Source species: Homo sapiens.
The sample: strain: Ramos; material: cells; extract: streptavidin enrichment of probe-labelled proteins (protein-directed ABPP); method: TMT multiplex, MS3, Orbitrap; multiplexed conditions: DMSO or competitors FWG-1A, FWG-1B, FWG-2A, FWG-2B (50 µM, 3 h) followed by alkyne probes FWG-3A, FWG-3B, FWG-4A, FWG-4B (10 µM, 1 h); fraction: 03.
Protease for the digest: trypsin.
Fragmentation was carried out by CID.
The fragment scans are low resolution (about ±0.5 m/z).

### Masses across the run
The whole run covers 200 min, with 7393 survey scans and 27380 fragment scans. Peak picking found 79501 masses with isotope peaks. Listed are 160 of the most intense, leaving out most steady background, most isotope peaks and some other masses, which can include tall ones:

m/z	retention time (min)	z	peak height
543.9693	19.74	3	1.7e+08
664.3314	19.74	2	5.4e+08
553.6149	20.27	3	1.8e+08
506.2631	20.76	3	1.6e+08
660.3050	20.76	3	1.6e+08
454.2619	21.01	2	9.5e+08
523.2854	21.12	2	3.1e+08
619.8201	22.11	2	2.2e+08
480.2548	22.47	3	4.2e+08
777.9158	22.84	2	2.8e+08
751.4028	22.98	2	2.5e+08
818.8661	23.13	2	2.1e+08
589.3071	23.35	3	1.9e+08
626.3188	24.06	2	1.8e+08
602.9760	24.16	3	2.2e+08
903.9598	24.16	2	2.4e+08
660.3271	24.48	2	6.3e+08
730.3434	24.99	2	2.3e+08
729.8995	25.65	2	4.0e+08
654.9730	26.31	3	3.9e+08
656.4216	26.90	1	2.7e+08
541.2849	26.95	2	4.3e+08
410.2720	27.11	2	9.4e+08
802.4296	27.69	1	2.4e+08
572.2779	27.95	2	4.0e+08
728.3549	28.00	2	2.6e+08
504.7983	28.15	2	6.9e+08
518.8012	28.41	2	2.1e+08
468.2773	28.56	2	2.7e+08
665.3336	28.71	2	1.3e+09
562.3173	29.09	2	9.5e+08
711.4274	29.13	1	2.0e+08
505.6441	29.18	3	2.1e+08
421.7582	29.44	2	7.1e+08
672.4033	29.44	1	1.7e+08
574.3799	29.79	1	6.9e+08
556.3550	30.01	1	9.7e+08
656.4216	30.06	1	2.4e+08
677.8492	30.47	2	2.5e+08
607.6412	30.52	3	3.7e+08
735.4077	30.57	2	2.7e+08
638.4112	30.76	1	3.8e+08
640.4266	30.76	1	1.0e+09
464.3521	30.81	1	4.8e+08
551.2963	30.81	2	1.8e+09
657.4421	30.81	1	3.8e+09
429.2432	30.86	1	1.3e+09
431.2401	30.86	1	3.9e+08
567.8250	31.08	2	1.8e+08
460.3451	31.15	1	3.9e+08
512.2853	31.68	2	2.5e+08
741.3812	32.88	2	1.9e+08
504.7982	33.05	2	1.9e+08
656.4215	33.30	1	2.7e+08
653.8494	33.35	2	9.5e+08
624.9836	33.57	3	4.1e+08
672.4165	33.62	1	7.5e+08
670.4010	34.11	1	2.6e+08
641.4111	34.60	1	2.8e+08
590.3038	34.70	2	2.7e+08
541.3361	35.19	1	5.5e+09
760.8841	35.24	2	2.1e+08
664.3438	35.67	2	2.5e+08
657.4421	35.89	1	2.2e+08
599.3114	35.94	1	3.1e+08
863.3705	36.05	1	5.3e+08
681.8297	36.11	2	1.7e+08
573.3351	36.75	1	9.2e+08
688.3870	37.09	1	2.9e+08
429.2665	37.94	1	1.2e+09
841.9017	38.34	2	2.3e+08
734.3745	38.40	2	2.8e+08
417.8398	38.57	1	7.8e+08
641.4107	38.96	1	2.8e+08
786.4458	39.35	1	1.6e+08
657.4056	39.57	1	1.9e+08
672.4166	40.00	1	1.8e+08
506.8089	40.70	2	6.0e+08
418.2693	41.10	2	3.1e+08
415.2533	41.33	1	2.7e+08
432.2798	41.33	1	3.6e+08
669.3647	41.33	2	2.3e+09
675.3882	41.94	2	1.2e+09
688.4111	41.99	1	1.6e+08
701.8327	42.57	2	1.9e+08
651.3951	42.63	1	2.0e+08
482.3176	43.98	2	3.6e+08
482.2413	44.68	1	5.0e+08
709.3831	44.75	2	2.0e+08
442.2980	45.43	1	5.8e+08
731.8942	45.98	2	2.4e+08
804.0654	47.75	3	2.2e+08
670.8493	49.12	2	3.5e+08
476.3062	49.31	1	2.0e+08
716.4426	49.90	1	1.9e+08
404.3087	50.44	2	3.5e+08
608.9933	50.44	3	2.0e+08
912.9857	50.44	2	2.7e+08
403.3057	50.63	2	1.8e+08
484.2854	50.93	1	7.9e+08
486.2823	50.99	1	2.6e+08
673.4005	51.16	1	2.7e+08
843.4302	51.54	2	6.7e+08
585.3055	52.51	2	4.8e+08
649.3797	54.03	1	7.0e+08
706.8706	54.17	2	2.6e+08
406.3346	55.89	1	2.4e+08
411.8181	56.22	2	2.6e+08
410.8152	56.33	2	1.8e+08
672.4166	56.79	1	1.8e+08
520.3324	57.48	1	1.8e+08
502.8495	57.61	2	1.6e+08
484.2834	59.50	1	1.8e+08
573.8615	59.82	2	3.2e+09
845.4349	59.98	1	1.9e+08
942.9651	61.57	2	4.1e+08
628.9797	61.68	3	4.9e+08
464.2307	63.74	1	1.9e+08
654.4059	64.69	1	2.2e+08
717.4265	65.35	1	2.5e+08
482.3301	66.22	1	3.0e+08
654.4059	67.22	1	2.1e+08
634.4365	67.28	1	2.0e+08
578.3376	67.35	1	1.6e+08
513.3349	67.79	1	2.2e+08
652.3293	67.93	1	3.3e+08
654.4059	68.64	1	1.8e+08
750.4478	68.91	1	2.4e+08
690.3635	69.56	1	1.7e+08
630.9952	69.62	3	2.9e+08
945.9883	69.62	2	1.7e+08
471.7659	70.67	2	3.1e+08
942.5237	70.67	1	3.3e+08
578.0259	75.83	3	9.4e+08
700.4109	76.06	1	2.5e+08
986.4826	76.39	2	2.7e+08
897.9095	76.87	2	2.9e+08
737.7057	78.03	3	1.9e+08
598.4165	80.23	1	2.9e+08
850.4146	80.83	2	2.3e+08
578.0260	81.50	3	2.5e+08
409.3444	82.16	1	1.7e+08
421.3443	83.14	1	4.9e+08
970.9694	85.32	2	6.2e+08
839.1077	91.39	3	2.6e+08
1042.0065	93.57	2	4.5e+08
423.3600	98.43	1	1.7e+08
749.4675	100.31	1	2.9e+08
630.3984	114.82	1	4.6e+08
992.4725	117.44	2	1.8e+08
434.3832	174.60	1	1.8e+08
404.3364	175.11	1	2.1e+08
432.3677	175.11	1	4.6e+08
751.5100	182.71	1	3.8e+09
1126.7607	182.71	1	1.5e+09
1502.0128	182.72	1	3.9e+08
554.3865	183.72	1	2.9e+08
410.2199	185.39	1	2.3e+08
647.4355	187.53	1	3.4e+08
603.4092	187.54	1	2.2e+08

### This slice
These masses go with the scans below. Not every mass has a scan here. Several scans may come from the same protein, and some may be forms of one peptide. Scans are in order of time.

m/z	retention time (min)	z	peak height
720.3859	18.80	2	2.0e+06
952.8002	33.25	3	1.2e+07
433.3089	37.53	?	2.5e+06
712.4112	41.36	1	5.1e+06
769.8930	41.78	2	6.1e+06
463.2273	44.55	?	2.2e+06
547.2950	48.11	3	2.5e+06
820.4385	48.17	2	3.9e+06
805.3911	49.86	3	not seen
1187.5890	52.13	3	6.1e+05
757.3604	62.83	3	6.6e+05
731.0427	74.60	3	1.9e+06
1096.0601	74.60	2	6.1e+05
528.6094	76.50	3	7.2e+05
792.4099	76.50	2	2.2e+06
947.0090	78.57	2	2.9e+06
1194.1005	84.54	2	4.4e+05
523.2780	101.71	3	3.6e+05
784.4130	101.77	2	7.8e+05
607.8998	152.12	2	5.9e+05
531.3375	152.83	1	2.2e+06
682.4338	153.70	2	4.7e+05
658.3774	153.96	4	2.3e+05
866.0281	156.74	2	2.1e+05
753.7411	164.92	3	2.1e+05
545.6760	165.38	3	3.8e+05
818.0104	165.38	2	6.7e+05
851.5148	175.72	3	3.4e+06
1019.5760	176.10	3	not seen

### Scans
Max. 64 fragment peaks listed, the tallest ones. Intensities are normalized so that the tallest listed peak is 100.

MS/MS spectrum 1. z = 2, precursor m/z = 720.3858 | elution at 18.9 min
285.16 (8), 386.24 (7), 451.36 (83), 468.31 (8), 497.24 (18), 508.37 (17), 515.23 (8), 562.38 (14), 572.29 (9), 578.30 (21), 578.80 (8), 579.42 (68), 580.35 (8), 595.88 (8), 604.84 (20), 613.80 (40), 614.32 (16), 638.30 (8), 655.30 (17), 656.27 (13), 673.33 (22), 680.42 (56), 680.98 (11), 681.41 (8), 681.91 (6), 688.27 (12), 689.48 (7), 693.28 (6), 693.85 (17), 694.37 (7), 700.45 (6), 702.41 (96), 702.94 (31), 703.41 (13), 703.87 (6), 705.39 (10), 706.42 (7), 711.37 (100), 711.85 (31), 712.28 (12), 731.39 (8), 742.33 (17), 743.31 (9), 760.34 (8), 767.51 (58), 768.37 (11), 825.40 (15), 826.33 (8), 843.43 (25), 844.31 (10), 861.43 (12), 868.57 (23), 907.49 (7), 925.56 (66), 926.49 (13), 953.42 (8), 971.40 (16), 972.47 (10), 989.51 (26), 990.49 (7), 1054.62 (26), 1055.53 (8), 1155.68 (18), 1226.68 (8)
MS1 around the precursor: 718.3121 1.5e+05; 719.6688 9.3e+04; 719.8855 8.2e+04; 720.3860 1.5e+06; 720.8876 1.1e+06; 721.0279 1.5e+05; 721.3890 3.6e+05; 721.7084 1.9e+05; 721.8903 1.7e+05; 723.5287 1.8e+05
Best match: NVATEGTSTQK[+304.2071]
Certainty: high, 99%
Labelled peaks: p-H2O 2+ = 711.37, y1 = 451.36, y2 = 579.42, y6 = 925.56, y4 = 767.51, y3 = 680.42, y9 2+ = 613.80, b10 = 989.51, y7 = 1054.62, b9-H2O = 843.43, y5 = 868.57, b7 = 673.33, y8 2+ = 578.30, y8 = 1155.68, b5-H2O = 497.24, b7-H2O = 655.30, b8-H2O = 742.33, b10-H2O = 971.40, y2-NH3 = 562.38, y6 isotope = 926.49, b9 = 861.43, y4 isotope = 768.37, b9-H2O isotope = 844.31, b8-H2O isotope = 743.31, b6 = 572.29, y7 isotope = 1055.53, y2 isotope = 580.35, b8 = 760.34, b5 = 515.23, b3 = 285.16, y9 = 1226.68, b10 isotope = 990.49, y6-H2O = 907.49, b4 = 386.24

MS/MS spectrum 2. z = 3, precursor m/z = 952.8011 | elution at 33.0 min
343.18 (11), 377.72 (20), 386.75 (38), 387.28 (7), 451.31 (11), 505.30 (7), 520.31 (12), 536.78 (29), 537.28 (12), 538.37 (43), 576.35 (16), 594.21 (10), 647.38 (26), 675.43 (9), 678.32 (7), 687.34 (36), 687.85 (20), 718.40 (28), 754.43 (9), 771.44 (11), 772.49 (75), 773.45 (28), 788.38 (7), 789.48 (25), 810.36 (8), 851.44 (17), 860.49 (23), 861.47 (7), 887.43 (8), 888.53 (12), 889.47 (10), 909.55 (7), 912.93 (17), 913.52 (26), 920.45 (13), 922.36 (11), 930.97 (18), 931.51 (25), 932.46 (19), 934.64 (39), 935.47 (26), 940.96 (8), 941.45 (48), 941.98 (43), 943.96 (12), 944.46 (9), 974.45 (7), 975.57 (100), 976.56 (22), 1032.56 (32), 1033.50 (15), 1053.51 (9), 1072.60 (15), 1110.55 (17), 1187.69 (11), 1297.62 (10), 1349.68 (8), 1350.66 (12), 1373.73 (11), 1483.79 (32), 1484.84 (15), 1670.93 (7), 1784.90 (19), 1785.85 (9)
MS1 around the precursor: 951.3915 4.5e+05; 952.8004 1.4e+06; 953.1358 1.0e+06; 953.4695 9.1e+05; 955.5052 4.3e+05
Best match: unassigned

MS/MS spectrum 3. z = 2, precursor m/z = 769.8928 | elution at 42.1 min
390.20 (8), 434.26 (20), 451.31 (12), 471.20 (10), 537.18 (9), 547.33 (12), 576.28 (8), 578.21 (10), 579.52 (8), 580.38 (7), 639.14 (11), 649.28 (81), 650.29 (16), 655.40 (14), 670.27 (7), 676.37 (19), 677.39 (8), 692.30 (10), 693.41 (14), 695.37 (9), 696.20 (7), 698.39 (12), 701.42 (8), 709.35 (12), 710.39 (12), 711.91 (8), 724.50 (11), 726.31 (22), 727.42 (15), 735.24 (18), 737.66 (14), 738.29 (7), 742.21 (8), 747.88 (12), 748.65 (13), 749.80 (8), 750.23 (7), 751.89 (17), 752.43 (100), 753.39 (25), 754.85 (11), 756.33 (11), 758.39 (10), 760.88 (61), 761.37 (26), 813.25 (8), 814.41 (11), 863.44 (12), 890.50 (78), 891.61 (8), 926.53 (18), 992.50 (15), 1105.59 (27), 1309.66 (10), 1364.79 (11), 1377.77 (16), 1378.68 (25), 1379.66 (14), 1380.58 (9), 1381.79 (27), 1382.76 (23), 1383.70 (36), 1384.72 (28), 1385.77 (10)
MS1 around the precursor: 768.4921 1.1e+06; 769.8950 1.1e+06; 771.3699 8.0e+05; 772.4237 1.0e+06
Best match: [+304.2071]-ELEVDSQC[+57.0215]VR
Certainty: high, 99%
Labelled peaks: y5 = 649.28, b5 = 890.50, p-H2O 2+ = 760.88, y9 or b7 = 1105.59, y3 or b1 = 434.26, b3 = 676.37, y5 isotope = 650.29, y8 = 992.50, y7 = 863.44, b2 = 547.33, b9 = 1364.79, b3 isotope = 677.39, b5 isotope = 891.61

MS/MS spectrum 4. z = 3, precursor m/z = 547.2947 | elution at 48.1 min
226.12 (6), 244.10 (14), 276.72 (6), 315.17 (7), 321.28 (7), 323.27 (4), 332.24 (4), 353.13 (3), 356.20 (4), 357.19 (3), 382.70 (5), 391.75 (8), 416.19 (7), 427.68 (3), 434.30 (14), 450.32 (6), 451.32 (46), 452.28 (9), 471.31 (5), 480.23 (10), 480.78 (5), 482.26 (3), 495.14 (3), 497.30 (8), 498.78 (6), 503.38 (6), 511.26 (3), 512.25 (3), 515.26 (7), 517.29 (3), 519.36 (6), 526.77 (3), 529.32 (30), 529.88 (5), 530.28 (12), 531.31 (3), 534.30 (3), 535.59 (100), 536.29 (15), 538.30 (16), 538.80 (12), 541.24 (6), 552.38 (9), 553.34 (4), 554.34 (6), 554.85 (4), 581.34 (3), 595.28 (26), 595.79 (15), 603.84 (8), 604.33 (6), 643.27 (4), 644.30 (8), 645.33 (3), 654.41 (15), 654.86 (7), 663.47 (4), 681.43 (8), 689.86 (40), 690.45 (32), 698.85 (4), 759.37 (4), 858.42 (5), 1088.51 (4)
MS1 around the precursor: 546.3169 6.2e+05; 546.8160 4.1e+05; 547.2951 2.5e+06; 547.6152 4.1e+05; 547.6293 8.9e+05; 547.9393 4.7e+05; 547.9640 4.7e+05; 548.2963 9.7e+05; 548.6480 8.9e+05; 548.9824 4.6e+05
Best match: NEATVETLTETK[+304.2071]
Certainty: high, 99%
Labelled peaks: b10-H2O 2+ = 535.59, y1 = 451.32, y10-H2O 2+ = 689.86, b11 2+ = 595.28, y9-H2O 2+ = 654.41, y1-NH3 = 434.30, b2 = 244.10, b9 2+ = 480.23, y1 isotope = 452.28, y2 = 552.38, y4 2+ = 391.75, y3 = 681.43, b5-H2O = 497.30, b6 = 644.30, b4 = 416.19, b5 = 515.26, b3 = 315.17, y2 2+ = 276.72, y6 2+ = 498.78, b8 = 858.42, y10 2+ = 698.85, y2 isotope = 553.34, b10 = 1088.51, b6 isotope = 645.33

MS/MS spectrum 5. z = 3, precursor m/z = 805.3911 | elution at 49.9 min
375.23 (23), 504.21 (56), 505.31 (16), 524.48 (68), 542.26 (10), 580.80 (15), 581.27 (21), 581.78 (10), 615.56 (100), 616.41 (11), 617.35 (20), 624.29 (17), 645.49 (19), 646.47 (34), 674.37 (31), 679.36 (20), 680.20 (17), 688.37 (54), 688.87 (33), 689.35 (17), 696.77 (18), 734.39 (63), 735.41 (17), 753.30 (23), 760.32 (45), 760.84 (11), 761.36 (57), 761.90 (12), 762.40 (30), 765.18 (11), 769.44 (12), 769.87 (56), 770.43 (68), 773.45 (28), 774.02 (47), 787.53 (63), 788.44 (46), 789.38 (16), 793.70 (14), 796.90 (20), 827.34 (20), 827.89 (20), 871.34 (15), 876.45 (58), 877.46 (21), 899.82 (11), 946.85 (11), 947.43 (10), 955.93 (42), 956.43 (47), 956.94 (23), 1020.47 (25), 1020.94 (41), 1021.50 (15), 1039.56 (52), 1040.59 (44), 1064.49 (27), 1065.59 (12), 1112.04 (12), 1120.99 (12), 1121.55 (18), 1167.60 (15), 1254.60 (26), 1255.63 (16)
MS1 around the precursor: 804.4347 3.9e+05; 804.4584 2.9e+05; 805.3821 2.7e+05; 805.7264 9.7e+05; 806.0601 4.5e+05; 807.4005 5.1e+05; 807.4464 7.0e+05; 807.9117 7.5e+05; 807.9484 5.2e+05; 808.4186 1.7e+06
Best match: K[+304.2071]GPDEAEESQYDSGIESLR
Certainty: fairly high, 95%
Close rivals: [+304.2071]-KGPDEAEESQYDSGIESLR (very low, 5%)
Labelled peaks, assuming the first: y8 = 876.45, y7 = 761.36, y4 = 504.21, b11 2+ = 769.87, b10 2+ = 688.37, y9 = 1039.56, b15 2+ = 956.43, y9 isotope = 1040.59, b16 2+ = 1020.94, y6 = 674.37, y11 = 1254.60, y3 = 375.23, y8 isotope = 877.46, b10-H2O 2+ = 679.36, b12 2+ = 827.34, y5 = 617.35, b9 2+ = 624.29, y11 isotope = 1255.63, y4 isotope = 505.31, y10 = 1167.60, b8 2+ = 580.80, b18 2+ = 1120.99, b11-H2O 2+ = 760.84

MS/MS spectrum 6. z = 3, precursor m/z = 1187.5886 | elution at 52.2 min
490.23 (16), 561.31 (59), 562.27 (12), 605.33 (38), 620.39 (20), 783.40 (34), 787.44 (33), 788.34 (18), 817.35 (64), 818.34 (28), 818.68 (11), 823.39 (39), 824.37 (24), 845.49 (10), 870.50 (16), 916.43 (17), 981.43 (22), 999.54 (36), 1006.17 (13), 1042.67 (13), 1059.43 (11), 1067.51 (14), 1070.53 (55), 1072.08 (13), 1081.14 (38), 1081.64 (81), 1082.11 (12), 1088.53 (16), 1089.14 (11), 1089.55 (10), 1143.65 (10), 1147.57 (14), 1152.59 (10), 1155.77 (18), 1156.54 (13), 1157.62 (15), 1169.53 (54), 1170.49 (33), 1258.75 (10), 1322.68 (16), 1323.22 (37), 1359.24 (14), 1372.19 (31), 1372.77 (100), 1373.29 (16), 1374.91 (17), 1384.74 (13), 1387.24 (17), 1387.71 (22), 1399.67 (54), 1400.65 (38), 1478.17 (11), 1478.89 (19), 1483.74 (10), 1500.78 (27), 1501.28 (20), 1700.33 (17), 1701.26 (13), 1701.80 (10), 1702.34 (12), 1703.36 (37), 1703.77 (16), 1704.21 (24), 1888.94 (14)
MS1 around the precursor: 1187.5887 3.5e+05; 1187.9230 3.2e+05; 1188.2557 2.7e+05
Best match: [+304.2071]-MMQEAM[+15.9949]SAFPGIDEAMSYAEVMRLVK[+304.2071] as its M+1 isotope
Certainty: very low, 30%
Close rivals: [+304.2071]-GRLLQHM[+15.9949]DETVSFHATDLQMLVLDEADR (very low, 10%); [+304.2071]-MTPPGGTLPGAEDVYGGSRDTPPHHGVQTPVQ as its M+1 isotope (very low, 5%)
Labelled peaks, assuming the first: y18 3+ = 787.44, y13 2+ = 916.43, b6 or y25 3+ = 1042.67, b11-H2O = 1483.74, y12 = 1701.80

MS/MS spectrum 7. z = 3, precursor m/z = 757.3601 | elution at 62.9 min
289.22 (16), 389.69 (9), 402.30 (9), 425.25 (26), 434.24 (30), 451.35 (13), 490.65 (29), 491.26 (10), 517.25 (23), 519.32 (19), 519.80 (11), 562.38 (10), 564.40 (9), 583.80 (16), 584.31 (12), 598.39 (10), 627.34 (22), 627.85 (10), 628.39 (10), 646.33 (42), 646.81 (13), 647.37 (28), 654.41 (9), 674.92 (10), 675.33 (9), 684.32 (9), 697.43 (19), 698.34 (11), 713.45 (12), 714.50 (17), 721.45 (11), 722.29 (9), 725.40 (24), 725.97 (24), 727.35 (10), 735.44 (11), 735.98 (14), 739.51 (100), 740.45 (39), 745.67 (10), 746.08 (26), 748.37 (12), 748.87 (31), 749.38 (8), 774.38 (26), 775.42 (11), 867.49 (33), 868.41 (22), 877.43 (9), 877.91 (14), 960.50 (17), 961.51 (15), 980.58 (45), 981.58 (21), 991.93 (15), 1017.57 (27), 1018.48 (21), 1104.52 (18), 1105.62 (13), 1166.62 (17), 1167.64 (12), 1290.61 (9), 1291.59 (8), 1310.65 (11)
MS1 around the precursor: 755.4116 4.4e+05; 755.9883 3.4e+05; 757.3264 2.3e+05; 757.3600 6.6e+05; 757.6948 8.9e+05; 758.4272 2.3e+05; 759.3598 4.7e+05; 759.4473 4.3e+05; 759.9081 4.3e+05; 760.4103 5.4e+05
Best match: [+304.2071]-EQM[+15.9949]SALGESGWQEDINR
Certainty: high, 99%
Labelled peaks: b6 = 980.58, y5 = 646.33, b5 = 867.49, b11 2+ = 748.87, b1 = 434.24, y8 = 1017.57, y6 = 774.38, y4 = 517.25, b5 isotope = 868.41, b9 2+ = 627.34, y8 isotope = 1018.48, b6 isotope = 981.58, y9 = 1104.52, y7 = 960.50, b8 = 1166.62, b8 2+ = 583.80, y2 = 289.22, b15 2+ = 991.93, b10-H2O 2+ = 646.81, y9 isotope = 1105.62, b8 isotope = 1167.64, y6 isotope = 775.42, b10 = 1310.65, b2 = 562.38, y11 = 1290.61, b13 2+ = 877.43, y3 = 402.30, y11 isotope = 1291.59

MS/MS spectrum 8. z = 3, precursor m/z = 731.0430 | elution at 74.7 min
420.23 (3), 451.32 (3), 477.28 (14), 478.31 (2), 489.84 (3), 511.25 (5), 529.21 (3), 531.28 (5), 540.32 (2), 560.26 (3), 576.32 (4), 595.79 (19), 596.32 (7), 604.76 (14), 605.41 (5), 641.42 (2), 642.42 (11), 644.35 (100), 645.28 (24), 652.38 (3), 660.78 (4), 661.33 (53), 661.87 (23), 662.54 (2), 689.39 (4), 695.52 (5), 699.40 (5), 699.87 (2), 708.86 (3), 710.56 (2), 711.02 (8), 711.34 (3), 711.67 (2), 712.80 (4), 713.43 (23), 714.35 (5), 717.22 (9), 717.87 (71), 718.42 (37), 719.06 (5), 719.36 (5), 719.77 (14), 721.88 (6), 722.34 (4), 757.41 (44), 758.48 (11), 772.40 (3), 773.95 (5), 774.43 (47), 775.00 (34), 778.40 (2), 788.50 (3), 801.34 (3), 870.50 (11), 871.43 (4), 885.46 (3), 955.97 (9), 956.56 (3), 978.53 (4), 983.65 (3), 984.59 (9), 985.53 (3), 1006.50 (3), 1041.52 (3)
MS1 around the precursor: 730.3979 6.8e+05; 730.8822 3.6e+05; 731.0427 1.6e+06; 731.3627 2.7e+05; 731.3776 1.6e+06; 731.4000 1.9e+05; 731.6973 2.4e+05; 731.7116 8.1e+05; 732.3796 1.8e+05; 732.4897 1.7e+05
Best match: [+304.2071]-GGGSSQAETELLIPDEAGR
Certainty: fairly high, 90%
Labelled peaks: y6 = 644.35, b12 2+ = 717.87, b11 2+ = 661.33, b13 2+ = 774.43, y7 = 757.41, y6 isotope = 645.28, b10-H2O 2+ = 595.79, b10 2+ = 604.76, y7 isotope = 758.48, y8 = 870.50, b8 = 978.53, y8 isotope = 871.43, y9 = 983.65, b6 = 778.40

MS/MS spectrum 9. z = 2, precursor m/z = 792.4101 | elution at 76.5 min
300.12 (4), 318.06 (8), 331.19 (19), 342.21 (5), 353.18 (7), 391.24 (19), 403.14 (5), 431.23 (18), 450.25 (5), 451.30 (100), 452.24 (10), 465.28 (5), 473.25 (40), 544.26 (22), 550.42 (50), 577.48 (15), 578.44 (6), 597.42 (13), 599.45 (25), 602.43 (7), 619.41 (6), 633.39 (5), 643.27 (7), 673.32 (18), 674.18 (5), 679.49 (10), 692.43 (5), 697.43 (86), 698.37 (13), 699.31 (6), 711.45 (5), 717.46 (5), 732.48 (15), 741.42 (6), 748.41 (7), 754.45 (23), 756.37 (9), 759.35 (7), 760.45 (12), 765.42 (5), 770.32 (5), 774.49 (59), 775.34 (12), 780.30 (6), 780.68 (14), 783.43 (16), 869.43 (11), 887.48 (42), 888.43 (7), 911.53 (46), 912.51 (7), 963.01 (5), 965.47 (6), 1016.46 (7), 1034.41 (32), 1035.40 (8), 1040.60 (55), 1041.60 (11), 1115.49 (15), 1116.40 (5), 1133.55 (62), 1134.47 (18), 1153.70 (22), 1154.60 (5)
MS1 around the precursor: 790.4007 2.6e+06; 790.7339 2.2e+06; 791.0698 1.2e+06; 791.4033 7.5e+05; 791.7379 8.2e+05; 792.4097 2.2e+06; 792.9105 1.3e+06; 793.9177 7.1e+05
Best match: DSDIIEDVM[+15.9949]VK[+304.2071]
Certainty: high, 99%
Labelled peaks: y1 = 451.30, y3 = 697.43, b10 = 1133.55, y6 = 1040.60, y2 = 550.42, y5 = 911.53, b8 = 887.48, b9 = 1034.41, b5 = 544.26, y7 = 1153.70, b10 isotope = 1134.47, b4 = 431.23, b6 = 673.32, p-H2O 2+ = 783.43, y7 2+ = 577.48, b10-H2O = 1115.49, y3 isotope = 698.37, y6 isotope = 1041.60, b8-H2O = 869.43, y3-H2O = 679.49, y1 isotope = 452.24, b9 isotope = 1035.40, b3 = 318.06, b8 isotope = 888.43, y5 isotope = 912.51, b9-H2O = 1016.46, b6 isotope = 674.18, y7 isotope = 1154.60, a4 = 403.14, b7-H2O = 770.32, b10-H2O isotope = 1116.40, b3-H2O = 300.12

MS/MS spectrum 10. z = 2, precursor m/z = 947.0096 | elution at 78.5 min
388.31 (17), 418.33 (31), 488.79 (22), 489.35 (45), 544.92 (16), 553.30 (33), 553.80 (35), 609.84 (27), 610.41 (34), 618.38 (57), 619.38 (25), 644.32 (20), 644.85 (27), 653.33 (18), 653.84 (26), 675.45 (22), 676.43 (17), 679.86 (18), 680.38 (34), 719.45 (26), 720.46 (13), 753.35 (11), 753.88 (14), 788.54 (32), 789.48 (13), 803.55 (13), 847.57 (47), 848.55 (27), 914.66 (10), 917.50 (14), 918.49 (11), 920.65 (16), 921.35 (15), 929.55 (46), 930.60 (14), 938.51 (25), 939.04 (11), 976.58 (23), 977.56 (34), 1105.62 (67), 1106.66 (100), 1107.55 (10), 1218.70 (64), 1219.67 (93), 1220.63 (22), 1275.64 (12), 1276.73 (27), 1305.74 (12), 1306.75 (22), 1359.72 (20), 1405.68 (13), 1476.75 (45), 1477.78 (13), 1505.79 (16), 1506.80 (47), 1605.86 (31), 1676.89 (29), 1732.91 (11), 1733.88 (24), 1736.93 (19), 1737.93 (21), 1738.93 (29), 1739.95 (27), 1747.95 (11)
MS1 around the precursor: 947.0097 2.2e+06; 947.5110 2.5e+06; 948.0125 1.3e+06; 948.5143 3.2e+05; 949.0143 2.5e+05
Best match: not identified

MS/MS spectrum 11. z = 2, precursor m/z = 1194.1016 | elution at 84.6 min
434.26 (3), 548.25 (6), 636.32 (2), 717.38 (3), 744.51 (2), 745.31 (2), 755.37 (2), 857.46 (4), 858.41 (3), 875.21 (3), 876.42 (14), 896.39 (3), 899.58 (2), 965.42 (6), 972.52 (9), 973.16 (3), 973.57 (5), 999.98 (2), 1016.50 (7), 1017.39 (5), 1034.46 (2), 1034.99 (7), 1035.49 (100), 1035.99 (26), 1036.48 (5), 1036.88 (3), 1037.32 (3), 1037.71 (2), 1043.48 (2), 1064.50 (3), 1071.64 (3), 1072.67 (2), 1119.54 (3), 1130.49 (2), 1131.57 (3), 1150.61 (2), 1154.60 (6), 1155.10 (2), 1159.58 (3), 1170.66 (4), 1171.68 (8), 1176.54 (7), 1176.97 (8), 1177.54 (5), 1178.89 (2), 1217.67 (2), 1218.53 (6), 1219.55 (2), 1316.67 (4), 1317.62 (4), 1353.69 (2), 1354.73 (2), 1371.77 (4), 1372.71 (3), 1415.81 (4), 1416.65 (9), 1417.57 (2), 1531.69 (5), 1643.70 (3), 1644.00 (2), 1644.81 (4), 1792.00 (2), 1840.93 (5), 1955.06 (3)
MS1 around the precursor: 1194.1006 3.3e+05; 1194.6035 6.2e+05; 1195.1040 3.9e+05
Best match: [+304.2071]-ENPVLDVVSNPEQTAGEER
Certainty: fairly high, 90%
Labelled peaks: b6 = 972.52, y9 = 1016.50, b2 = 548.25, y9 isotope = 1017.39, b10 = 1371.77, b5 = 857.46, b8 = 1170.66, y12 = 1316.67, y12 isotope = 1317.62, y13 = 1415.81, b10 isotope = 1372.71, b7 = 1071.64, b16 = 1955.06, b1 = 434.26, y15 = 1643.70, b10-H2O = 1353.69, y10 = 1130.49, b4 = 744.51, y11 = 1217.67, b7 isotope = 1072.67

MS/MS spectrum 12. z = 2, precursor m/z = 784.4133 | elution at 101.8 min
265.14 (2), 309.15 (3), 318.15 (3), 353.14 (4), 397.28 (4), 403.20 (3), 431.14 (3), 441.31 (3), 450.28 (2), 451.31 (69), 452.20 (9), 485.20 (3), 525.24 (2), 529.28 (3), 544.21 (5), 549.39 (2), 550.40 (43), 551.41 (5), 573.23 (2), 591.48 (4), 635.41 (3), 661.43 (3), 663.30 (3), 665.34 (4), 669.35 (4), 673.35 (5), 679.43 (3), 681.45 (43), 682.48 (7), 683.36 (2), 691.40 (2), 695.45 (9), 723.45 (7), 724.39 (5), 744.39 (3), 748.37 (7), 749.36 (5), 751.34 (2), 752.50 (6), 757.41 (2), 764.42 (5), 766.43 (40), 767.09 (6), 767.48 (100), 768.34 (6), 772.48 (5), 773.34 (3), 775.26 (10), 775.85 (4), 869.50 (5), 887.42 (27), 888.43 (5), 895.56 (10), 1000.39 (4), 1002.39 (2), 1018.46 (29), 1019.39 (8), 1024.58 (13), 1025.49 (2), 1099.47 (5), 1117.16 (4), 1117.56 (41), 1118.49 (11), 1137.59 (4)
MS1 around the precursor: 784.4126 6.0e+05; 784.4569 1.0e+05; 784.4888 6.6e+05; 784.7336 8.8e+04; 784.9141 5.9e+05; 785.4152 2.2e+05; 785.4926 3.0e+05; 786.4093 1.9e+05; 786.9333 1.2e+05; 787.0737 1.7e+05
Against scan 9, the neutral mass is about 15.99 Da lighter. The peaks in common include scan 9's b3, b4, b5, b6, b8, y1 and y2. Shifted by that mass: that scan's b9 to 1018.46, b10 to 1117.56, y3 to 681.45, y5 to 895.56, y6 to 1024.58.
Best match: DSDIIEDVMVK[+304.2071]
Certainty: high, 99%
Labelled peaks: y1 = 451.31, y3 = 681.45, y2 = 550.40, b10 = 1117.56, b9 = 1018.46, b8 = 887.42, y6 = 1024.58, b10 isotope = 1118.49, p-H2O 2+ = 775.26, y5 = 895.56, y1 isotope = 452.20, b9 isotope = 1019.39, y3 isotope = 682.48, b10-H2O = 1099.47, b8 isotope = 888.43, y2 isotope = 551.41, b5 = 544.21, b6 = 673.35, b8-H2O = 869.50, b9-H2O = 1000.39, y7 = 1137.59, b4 = 431.14, b3 = 318.15, a4 = 403.20, y6 isotope = 1025.49

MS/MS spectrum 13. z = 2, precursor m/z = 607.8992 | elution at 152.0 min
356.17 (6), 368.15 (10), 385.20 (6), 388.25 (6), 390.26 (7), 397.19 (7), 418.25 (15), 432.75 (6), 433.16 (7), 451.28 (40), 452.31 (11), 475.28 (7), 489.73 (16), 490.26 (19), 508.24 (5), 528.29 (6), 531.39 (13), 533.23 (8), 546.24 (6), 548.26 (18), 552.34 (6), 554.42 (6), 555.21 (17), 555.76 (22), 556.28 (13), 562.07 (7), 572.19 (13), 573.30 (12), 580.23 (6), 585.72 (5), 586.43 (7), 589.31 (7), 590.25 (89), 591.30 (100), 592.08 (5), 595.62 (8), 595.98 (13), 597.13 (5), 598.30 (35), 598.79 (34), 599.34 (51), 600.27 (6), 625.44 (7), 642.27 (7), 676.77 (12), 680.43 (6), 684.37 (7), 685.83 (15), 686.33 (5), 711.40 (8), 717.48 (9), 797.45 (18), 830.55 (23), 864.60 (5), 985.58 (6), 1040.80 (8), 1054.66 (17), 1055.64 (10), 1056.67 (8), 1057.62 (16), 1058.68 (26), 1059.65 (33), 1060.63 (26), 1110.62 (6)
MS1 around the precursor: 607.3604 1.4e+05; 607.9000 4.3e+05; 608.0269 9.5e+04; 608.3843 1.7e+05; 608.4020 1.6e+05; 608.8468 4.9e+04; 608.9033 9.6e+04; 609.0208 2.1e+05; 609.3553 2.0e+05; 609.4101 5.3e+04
Best match: [+304.2071]-LIWLPLR
Certainty: high, 98%
Labelled peaks: p-H2O 2+ = 599.34, b4 = 830.55, y6 = 797.45, b1 = 418.25, b2 = 531.39, y3-NH3 = 368.15, b3 = 717.48, b6 = 1040.80, y5 = 684.37, a1 = 390.26, y3 = 385.20

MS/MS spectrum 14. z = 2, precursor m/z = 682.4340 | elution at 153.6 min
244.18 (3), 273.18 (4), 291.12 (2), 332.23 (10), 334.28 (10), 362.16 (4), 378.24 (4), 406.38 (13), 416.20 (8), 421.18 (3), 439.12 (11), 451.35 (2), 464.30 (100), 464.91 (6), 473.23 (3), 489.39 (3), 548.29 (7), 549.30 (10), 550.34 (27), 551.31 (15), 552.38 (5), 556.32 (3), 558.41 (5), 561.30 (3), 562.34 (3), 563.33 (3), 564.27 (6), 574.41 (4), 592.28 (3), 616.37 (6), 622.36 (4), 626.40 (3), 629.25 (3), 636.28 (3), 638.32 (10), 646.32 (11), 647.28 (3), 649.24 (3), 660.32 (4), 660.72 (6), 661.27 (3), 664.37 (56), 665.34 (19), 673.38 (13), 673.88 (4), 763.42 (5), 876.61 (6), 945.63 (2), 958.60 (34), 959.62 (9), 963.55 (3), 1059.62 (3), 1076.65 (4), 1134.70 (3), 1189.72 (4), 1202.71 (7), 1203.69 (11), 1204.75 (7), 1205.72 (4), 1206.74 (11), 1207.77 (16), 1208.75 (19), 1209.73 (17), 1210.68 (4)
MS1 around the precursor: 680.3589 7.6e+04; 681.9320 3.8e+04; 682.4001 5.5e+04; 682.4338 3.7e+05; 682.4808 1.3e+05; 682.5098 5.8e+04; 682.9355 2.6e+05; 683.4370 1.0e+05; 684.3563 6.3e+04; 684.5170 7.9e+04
Best match: [+304.2071]-TPLFISLLR
Certainty: fairly high, 90%
Labelled peaks: y8 = 958.60, p-H2O 2+ = 673.38, b1 = 406.38, y8 isotope = 959.62, b3 = 616.37, b5 = 876.61, b4 = 763.42, b8 = 1189.72, a1 = 378.24, b7 = 1076.65, b6 = 963.55, b6-H2O = 945.63

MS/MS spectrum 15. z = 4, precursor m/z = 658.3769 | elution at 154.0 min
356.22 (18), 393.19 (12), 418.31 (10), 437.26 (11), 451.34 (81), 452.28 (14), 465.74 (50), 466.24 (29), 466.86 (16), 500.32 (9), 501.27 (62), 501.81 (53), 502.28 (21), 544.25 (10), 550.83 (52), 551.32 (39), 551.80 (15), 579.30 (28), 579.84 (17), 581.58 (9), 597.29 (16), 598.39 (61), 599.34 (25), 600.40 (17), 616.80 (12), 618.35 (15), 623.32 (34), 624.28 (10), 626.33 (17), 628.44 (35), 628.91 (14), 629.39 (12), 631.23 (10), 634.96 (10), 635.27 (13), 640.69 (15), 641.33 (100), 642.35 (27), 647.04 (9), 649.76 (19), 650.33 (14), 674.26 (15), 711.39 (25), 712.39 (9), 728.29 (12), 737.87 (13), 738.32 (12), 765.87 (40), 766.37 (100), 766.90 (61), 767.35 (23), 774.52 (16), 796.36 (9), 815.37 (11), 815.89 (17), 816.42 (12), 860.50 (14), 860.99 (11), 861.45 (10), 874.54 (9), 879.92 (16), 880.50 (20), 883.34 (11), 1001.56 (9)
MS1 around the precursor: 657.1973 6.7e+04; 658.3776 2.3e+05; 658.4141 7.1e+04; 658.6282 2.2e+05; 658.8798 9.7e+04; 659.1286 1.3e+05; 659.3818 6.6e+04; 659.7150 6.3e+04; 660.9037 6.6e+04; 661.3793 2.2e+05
Best match: [+304.2071]-ITVVGVGAVGM[+15.9949]AC[+57.0215]AISILM[+15.9949]K[+304.2071]
Certainty: high, 99%
Labelled peaks: y11 2+ = 766.37, y1 = 451.34, b2-H2O or b8 2+ = 501.27, y2 = 598.39, y8 2+ = 628.44, b10 2+ = 579.30, y2 isotope = 599.34, y3 = 711.39, b5 = 774.52, b3 = 618.35, b15 2+ = 860.50, y1 isotope = 452.28, y12 2+ = 815.37, b1 = 418.31, y3 isotope = 712.39, b8 = 1001.56

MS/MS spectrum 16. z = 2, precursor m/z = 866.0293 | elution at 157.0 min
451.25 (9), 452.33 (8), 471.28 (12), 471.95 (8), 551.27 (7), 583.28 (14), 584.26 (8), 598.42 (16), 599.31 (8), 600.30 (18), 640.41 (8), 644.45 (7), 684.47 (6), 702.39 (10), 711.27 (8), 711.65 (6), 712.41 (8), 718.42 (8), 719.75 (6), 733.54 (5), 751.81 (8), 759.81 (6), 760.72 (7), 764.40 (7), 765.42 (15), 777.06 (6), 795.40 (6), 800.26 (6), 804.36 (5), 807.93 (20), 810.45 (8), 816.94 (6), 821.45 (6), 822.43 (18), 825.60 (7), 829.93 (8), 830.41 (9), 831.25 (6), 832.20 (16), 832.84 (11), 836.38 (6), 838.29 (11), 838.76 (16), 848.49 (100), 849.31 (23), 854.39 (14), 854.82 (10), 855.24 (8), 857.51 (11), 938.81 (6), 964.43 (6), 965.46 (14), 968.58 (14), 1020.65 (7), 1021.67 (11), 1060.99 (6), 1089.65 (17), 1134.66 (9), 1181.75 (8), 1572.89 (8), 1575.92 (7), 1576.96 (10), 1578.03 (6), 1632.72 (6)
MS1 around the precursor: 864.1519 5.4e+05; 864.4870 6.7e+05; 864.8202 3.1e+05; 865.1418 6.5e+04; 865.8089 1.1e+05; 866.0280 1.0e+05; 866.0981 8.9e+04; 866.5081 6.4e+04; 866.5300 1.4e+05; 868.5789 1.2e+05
Best match: [+304.2071]-FVC[+57.0215]PVILFK[+304.2071]
Certainty: fairly high, 90%
Labelled peaks: y2 = 598.42, y1 = 451.25, b3 = 711.27, y8 2+ = 640.41, y2 isotope = 599.31, b2 = 551.27, y3 = 711.65

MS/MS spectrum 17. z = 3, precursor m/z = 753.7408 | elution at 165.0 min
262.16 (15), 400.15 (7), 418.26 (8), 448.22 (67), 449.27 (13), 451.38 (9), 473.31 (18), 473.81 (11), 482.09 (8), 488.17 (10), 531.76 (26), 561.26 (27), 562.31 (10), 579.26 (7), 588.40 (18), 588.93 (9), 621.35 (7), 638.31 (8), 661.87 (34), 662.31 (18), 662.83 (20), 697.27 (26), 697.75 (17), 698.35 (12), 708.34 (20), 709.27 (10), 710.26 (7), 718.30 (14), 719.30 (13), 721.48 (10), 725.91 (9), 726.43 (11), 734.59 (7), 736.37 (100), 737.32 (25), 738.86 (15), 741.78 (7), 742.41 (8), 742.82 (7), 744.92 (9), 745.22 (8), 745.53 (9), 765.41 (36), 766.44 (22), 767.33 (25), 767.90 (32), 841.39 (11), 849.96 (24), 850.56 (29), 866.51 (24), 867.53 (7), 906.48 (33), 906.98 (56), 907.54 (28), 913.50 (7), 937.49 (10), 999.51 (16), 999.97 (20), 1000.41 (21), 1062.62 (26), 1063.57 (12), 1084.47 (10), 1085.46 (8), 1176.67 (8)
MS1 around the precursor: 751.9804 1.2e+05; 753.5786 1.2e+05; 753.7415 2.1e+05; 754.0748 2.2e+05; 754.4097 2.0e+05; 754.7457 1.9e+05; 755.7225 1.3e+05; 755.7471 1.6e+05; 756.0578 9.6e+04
Best match: [+304.2071]-LSTAQSAVLM[+15.9949]ATGFIWSR
Certainty: high, 99%
Labelled peaks: y3 = 448.22, b15 2+ = 906.98, y6 = 765.41, b10 2+ = 661.87, b13-H2O 2+ = 767.90, y4 = 561.26, b8 = 1062.62, b14 2+ = 849.96, y7 = 866.51, y6 isotope = 766.44, y5 = 708.34, b3-H2O or b9 2+ = 588.40, b16 2+ = 999.51, y2 = 262.16, b12-H2O 2+ = 738.86, y3 isotope = 449.27, b8 isotope = 1063.57, y9 = 1084.47, y8 = 937.49, y5 isotope = 709.27, y4 isotope = 562.31, b1 = 418.26, y9 isotope = 1085.46, b9-H2O 2+ = 579.26, y7 isotope = 867.53

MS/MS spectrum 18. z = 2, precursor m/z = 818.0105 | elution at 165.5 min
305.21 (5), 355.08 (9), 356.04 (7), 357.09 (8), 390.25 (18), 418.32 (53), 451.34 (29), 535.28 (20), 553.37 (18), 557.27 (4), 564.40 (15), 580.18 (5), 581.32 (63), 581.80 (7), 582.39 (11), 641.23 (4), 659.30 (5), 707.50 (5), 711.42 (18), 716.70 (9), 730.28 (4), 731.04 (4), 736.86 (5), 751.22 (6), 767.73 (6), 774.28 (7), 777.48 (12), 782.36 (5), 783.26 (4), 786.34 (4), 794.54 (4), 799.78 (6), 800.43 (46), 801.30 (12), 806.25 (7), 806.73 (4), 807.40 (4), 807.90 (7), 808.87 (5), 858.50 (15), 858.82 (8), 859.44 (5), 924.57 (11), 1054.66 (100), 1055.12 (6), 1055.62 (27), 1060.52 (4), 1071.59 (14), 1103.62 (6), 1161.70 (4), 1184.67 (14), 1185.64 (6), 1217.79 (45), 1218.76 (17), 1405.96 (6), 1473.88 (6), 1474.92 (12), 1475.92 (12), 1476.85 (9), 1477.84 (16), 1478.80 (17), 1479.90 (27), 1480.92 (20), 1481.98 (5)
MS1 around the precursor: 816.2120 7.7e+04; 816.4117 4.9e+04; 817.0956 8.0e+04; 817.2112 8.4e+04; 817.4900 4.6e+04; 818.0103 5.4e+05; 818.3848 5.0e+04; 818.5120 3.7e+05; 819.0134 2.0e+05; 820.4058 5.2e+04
Best match: [+304.2071]-LYPVFFLK[+304.2071]
Certainty: high, 99%
Labelled peaks: y6 = 1054.66, b2 = 581.32, b1 = 418.32, y7 = 1217.79, y1 = 451.34, a1 = 390.25, a2 = 553.37, y3 = 711.42, y7 isotope = 1218.76, y2 = 564.40, y4 = 858.50, b6 = 1071.59, b7 = 1184.67, b4 = 777.48, b5 = 924.57, b7 isotope = 1185.64

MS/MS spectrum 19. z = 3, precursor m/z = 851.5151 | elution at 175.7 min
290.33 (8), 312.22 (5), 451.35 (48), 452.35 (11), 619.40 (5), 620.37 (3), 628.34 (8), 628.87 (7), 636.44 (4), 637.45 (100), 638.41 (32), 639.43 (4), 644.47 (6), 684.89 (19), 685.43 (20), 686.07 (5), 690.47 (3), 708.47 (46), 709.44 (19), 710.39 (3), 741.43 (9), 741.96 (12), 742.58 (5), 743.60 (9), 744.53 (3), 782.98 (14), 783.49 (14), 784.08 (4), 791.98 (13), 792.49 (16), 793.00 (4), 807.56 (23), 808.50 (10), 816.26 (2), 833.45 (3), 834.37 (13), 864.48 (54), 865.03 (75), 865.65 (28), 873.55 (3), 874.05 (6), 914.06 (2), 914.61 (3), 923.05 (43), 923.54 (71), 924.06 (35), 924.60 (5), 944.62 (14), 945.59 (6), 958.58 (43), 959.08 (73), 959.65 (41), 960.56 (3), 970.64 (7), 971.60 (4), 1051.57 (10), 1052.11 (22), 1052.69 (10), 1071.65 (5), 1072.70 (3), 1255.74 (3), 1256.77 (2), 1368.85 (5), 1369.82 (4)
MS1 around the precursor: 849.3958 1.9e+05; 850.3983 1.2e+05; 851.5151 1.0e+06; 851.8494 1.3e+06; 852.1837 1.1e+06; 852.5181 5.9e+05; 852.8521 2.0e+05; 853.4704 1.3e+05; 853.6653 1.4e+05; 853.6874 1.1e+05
Best match: [+304.2071]-LLIVSNPVDILTYVAWK[+304.2071]
Certainty: medium, 75%
Close rivals: [+304.2071]-LIIVSNPVDILTYVAWK[+304.2071] (very low, 25%)
Labelled peaks, assuming the first: y2 = 637.45, b14 2+ = 923.54, b13-H2O 2+ = 864.48, y1 = 451.35, y3 = 708.47, b15 2+ = 958.58, y2 isotope = 638.41, y4 = 807.56, b16 2+ = 1052.11, y3 isotope = 709.44, b10 2+ = 684.89, b12 2+ = 792.49, b12-H2O 2+ = 782.98, b6 = 944.62, b11 2+ = 741.96, y1 isotope = 452.35, y4 isotope = 808.50, b4 = 743.60, b9 2+ = 628.34, y5 = 970.64, b3 = 644.47, b6 isotope = 945.59, b10 = 1368.85, y6 = 1071.65, y5 isotope = 971.60, b10 isotope = 1369.82, b4 isotope = 744.53, y6 isotope = 1072.70, y3-H2O = 690.47, b13 2+ = 873.55, b9 = 1255.74, b9 isotope = 1256.77, b14-H2O 2+ = 914.06

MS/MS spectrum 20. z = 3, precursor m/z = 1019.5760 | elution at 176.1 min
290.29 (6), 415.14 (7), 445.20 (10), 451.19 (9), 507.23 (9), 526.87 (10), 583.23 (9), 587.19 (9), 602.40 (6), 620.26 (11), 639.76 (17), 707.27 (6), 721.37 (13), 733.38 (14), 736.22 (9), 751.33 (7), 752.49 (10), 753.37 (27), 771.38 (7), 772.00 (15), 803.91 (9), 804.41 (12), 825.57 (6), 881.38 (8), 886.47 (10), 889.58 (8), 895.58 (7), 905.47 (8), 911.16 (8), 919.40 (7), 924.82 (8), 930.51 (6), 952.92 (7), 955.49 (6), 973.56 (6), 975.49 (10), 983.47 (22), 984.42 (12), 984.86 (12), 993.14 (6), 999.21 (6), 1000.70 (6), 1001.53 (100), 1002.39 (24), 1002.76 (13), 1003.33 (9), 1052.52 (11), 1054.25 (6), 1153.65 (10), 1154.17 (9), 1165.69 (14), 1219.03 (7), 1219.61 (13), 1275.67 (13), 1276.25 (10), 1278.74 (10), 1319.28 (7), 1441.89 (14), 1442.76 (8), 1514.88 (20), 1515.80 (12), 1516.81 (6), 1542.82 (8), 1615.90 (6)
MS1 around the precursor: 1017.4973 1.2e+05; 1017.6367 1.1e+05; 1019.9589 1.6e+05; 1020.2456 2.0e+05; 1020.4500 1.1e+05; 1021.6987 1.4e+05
Best match: [+304.2071]-IALTDAYLLYTPSQIALTAILSSASR
Certainty: fairly high, 90%
Labelled peaks: y10-NH3 = 1001.53, y10-NH3 isotope = 1002.39, y15 or a11 = 1514.88, b11 2+ = 772.00, y7 = 733.38, b8 = 1165.69, b25 2+ or b10 = 1441.89, b10 2+ = 721.37, b21 2+ or y24-H2O 2+ = 1275.67, y8 = 804.41, b15 2+ = 984.86, b7 = 1052.52, y6 = 620.26, b19-H2O 2+ = 1153.65, b7 2+ = 526.87, b15-H2O 2+ = 975.49, b9 = 1278.74, b6 2+ = 445.20, y5 = 507.23, b11 = 1542.82, b6 = 889.58, y9 = 905.47, b22 2+ = 1319.28, y16 = 1615.90, b3 = 602.40

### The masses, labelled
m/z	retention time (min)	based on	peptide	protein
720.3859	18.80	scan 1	NVATEGTSTQK[+304.2071]	DDX24
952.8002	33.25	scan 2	unknown	-
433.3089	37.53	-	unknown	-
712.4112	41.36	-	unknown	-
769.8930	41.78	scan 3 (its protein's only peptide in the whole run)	[+304.2071]-ELEVDSQC[+57.0215]VR	RSBN1 (rests on one peptide)
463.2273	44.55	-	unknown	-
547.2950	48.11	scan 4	NEATVETLTETK[+304.2071]	DDX24
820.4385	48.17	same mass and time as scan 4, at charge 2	NEATVETLTETK[+304.2071]	DDX24
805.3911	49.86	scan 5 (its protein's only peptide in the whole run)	K[+304.2071]GPDEAEESQYDSGIESLR (site uncertain)	NFKBIE (rests on one peptide)
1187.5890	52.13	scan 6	[+304.2071]-MMQEAM[+15.9949]SAFPGIDEAMSYAEVMRLVK[+304.2071] as its M+1 isotope (only a guess)	-
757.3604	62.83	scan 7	[+304.2071]-EQM[+15.9949]SALGESGWQEDINR	MDN1
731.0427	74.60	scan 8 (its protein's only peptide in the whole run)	[+304.2071]-GGGSSQAETELLIPDEAGR	USP20 (rests on one peptide)
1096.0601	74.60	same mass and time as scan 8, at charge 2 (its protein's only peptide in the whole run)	[+304.2071]-GGGSSQAETELLIPDEAGR	USP20 (rests on one peptide)
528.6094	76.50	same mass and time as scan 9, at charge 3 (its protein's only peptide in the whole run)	DSDIIEDVM[+15.9949]VK[+304.2071]	ENDOD1 (rests on one peptide)
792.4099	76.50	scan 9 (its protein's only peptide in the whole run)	DSDIIEDVM[+15.9949]VK[+304.2071]	ENDOD1 (rests on one peptide)
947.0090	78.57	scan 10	unknown	-
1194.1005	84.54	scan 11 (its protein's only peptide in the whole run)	[+304.2071]-ENPVLDVVSNPEQTAGEER	TP53BP1 (rests on one peptide)
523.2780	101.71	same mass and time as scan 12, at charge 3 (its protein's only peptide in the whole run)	DSDIIEDVMVK[+304.2071]	ENDOD1 (rests on one peptide)
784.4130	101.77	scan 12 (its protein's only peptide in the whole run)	DSDIIEDVMVK[+304.2071]	ENDOD1 (rests on one peptide)
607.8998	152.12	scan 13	[+304.2071]-LIWLPLR	MDN1
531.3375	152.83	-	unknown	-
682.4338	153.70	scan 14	[+304.2071]-TPLFISLLR	MTMR14
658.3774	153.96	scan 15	[+304.2071]-ITVVGVGAVGM[+15.9949]AC[+57.0215]AISILM[+15.9949]K[+304.2071]	LDHA
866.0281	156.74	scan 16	[+304.2071]-FVC[+57.0215]PVILFK[+304.2071]	MTMR14
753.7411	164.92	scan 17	[+304.2071]-LSTAQSAVLM[+15.9949]ATGFIWSR	MPC2
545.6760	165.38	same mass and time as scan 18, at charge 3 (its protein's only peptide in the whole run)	[+304.2071]-LYPVFFLK[+304.2071]	PMS1 (rests on one peptide)
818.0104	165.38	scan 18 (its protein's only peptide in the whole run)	[+304.2071]-LYPVFFLK[+304.2071]	PMS1 (rests on one peptide)
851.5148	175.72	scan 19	[+304.2071]-LLIVSNPVDILTYVAWK[+304.2071] (I or L uncertain)	LDHA (or a close relative)
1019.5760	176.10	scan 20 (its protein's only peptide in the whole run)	[+304.2071]-IALTDAYLLYTPSQIALTAILSSASR	CCNH (rests on one peptide)

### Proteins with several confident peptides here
- Scans 1 and 4: 2 peptides of ATP-dependent RNA helicase DDX24 (DDX24, Q9GZR7). These scans cover residues 106-116 and 556-567 of its 859 residues.
- Scans 7 and 13: 2 peptides of Midasin (MDN1, Q9NU22). These scans cover residues 723-729 and 2831-2847 of its 5596 residues.
- Scans 14 and 16: 2 peptides of Phosphatidylinositol-3,5-bisphosphate 3-phosphatase MTMR14 (MTMR14, Q8NCE2). These scans cover residues 129-137 and 337-345 of its 650 residues.
- Scans 15 and 19: 2 peptides of L-lactate dehydrogenase A chain (LDHA, P00338). These scans cover residues 23-42 and 133-149 of its 332 residues. 1 of the peptides could also come from a close relative.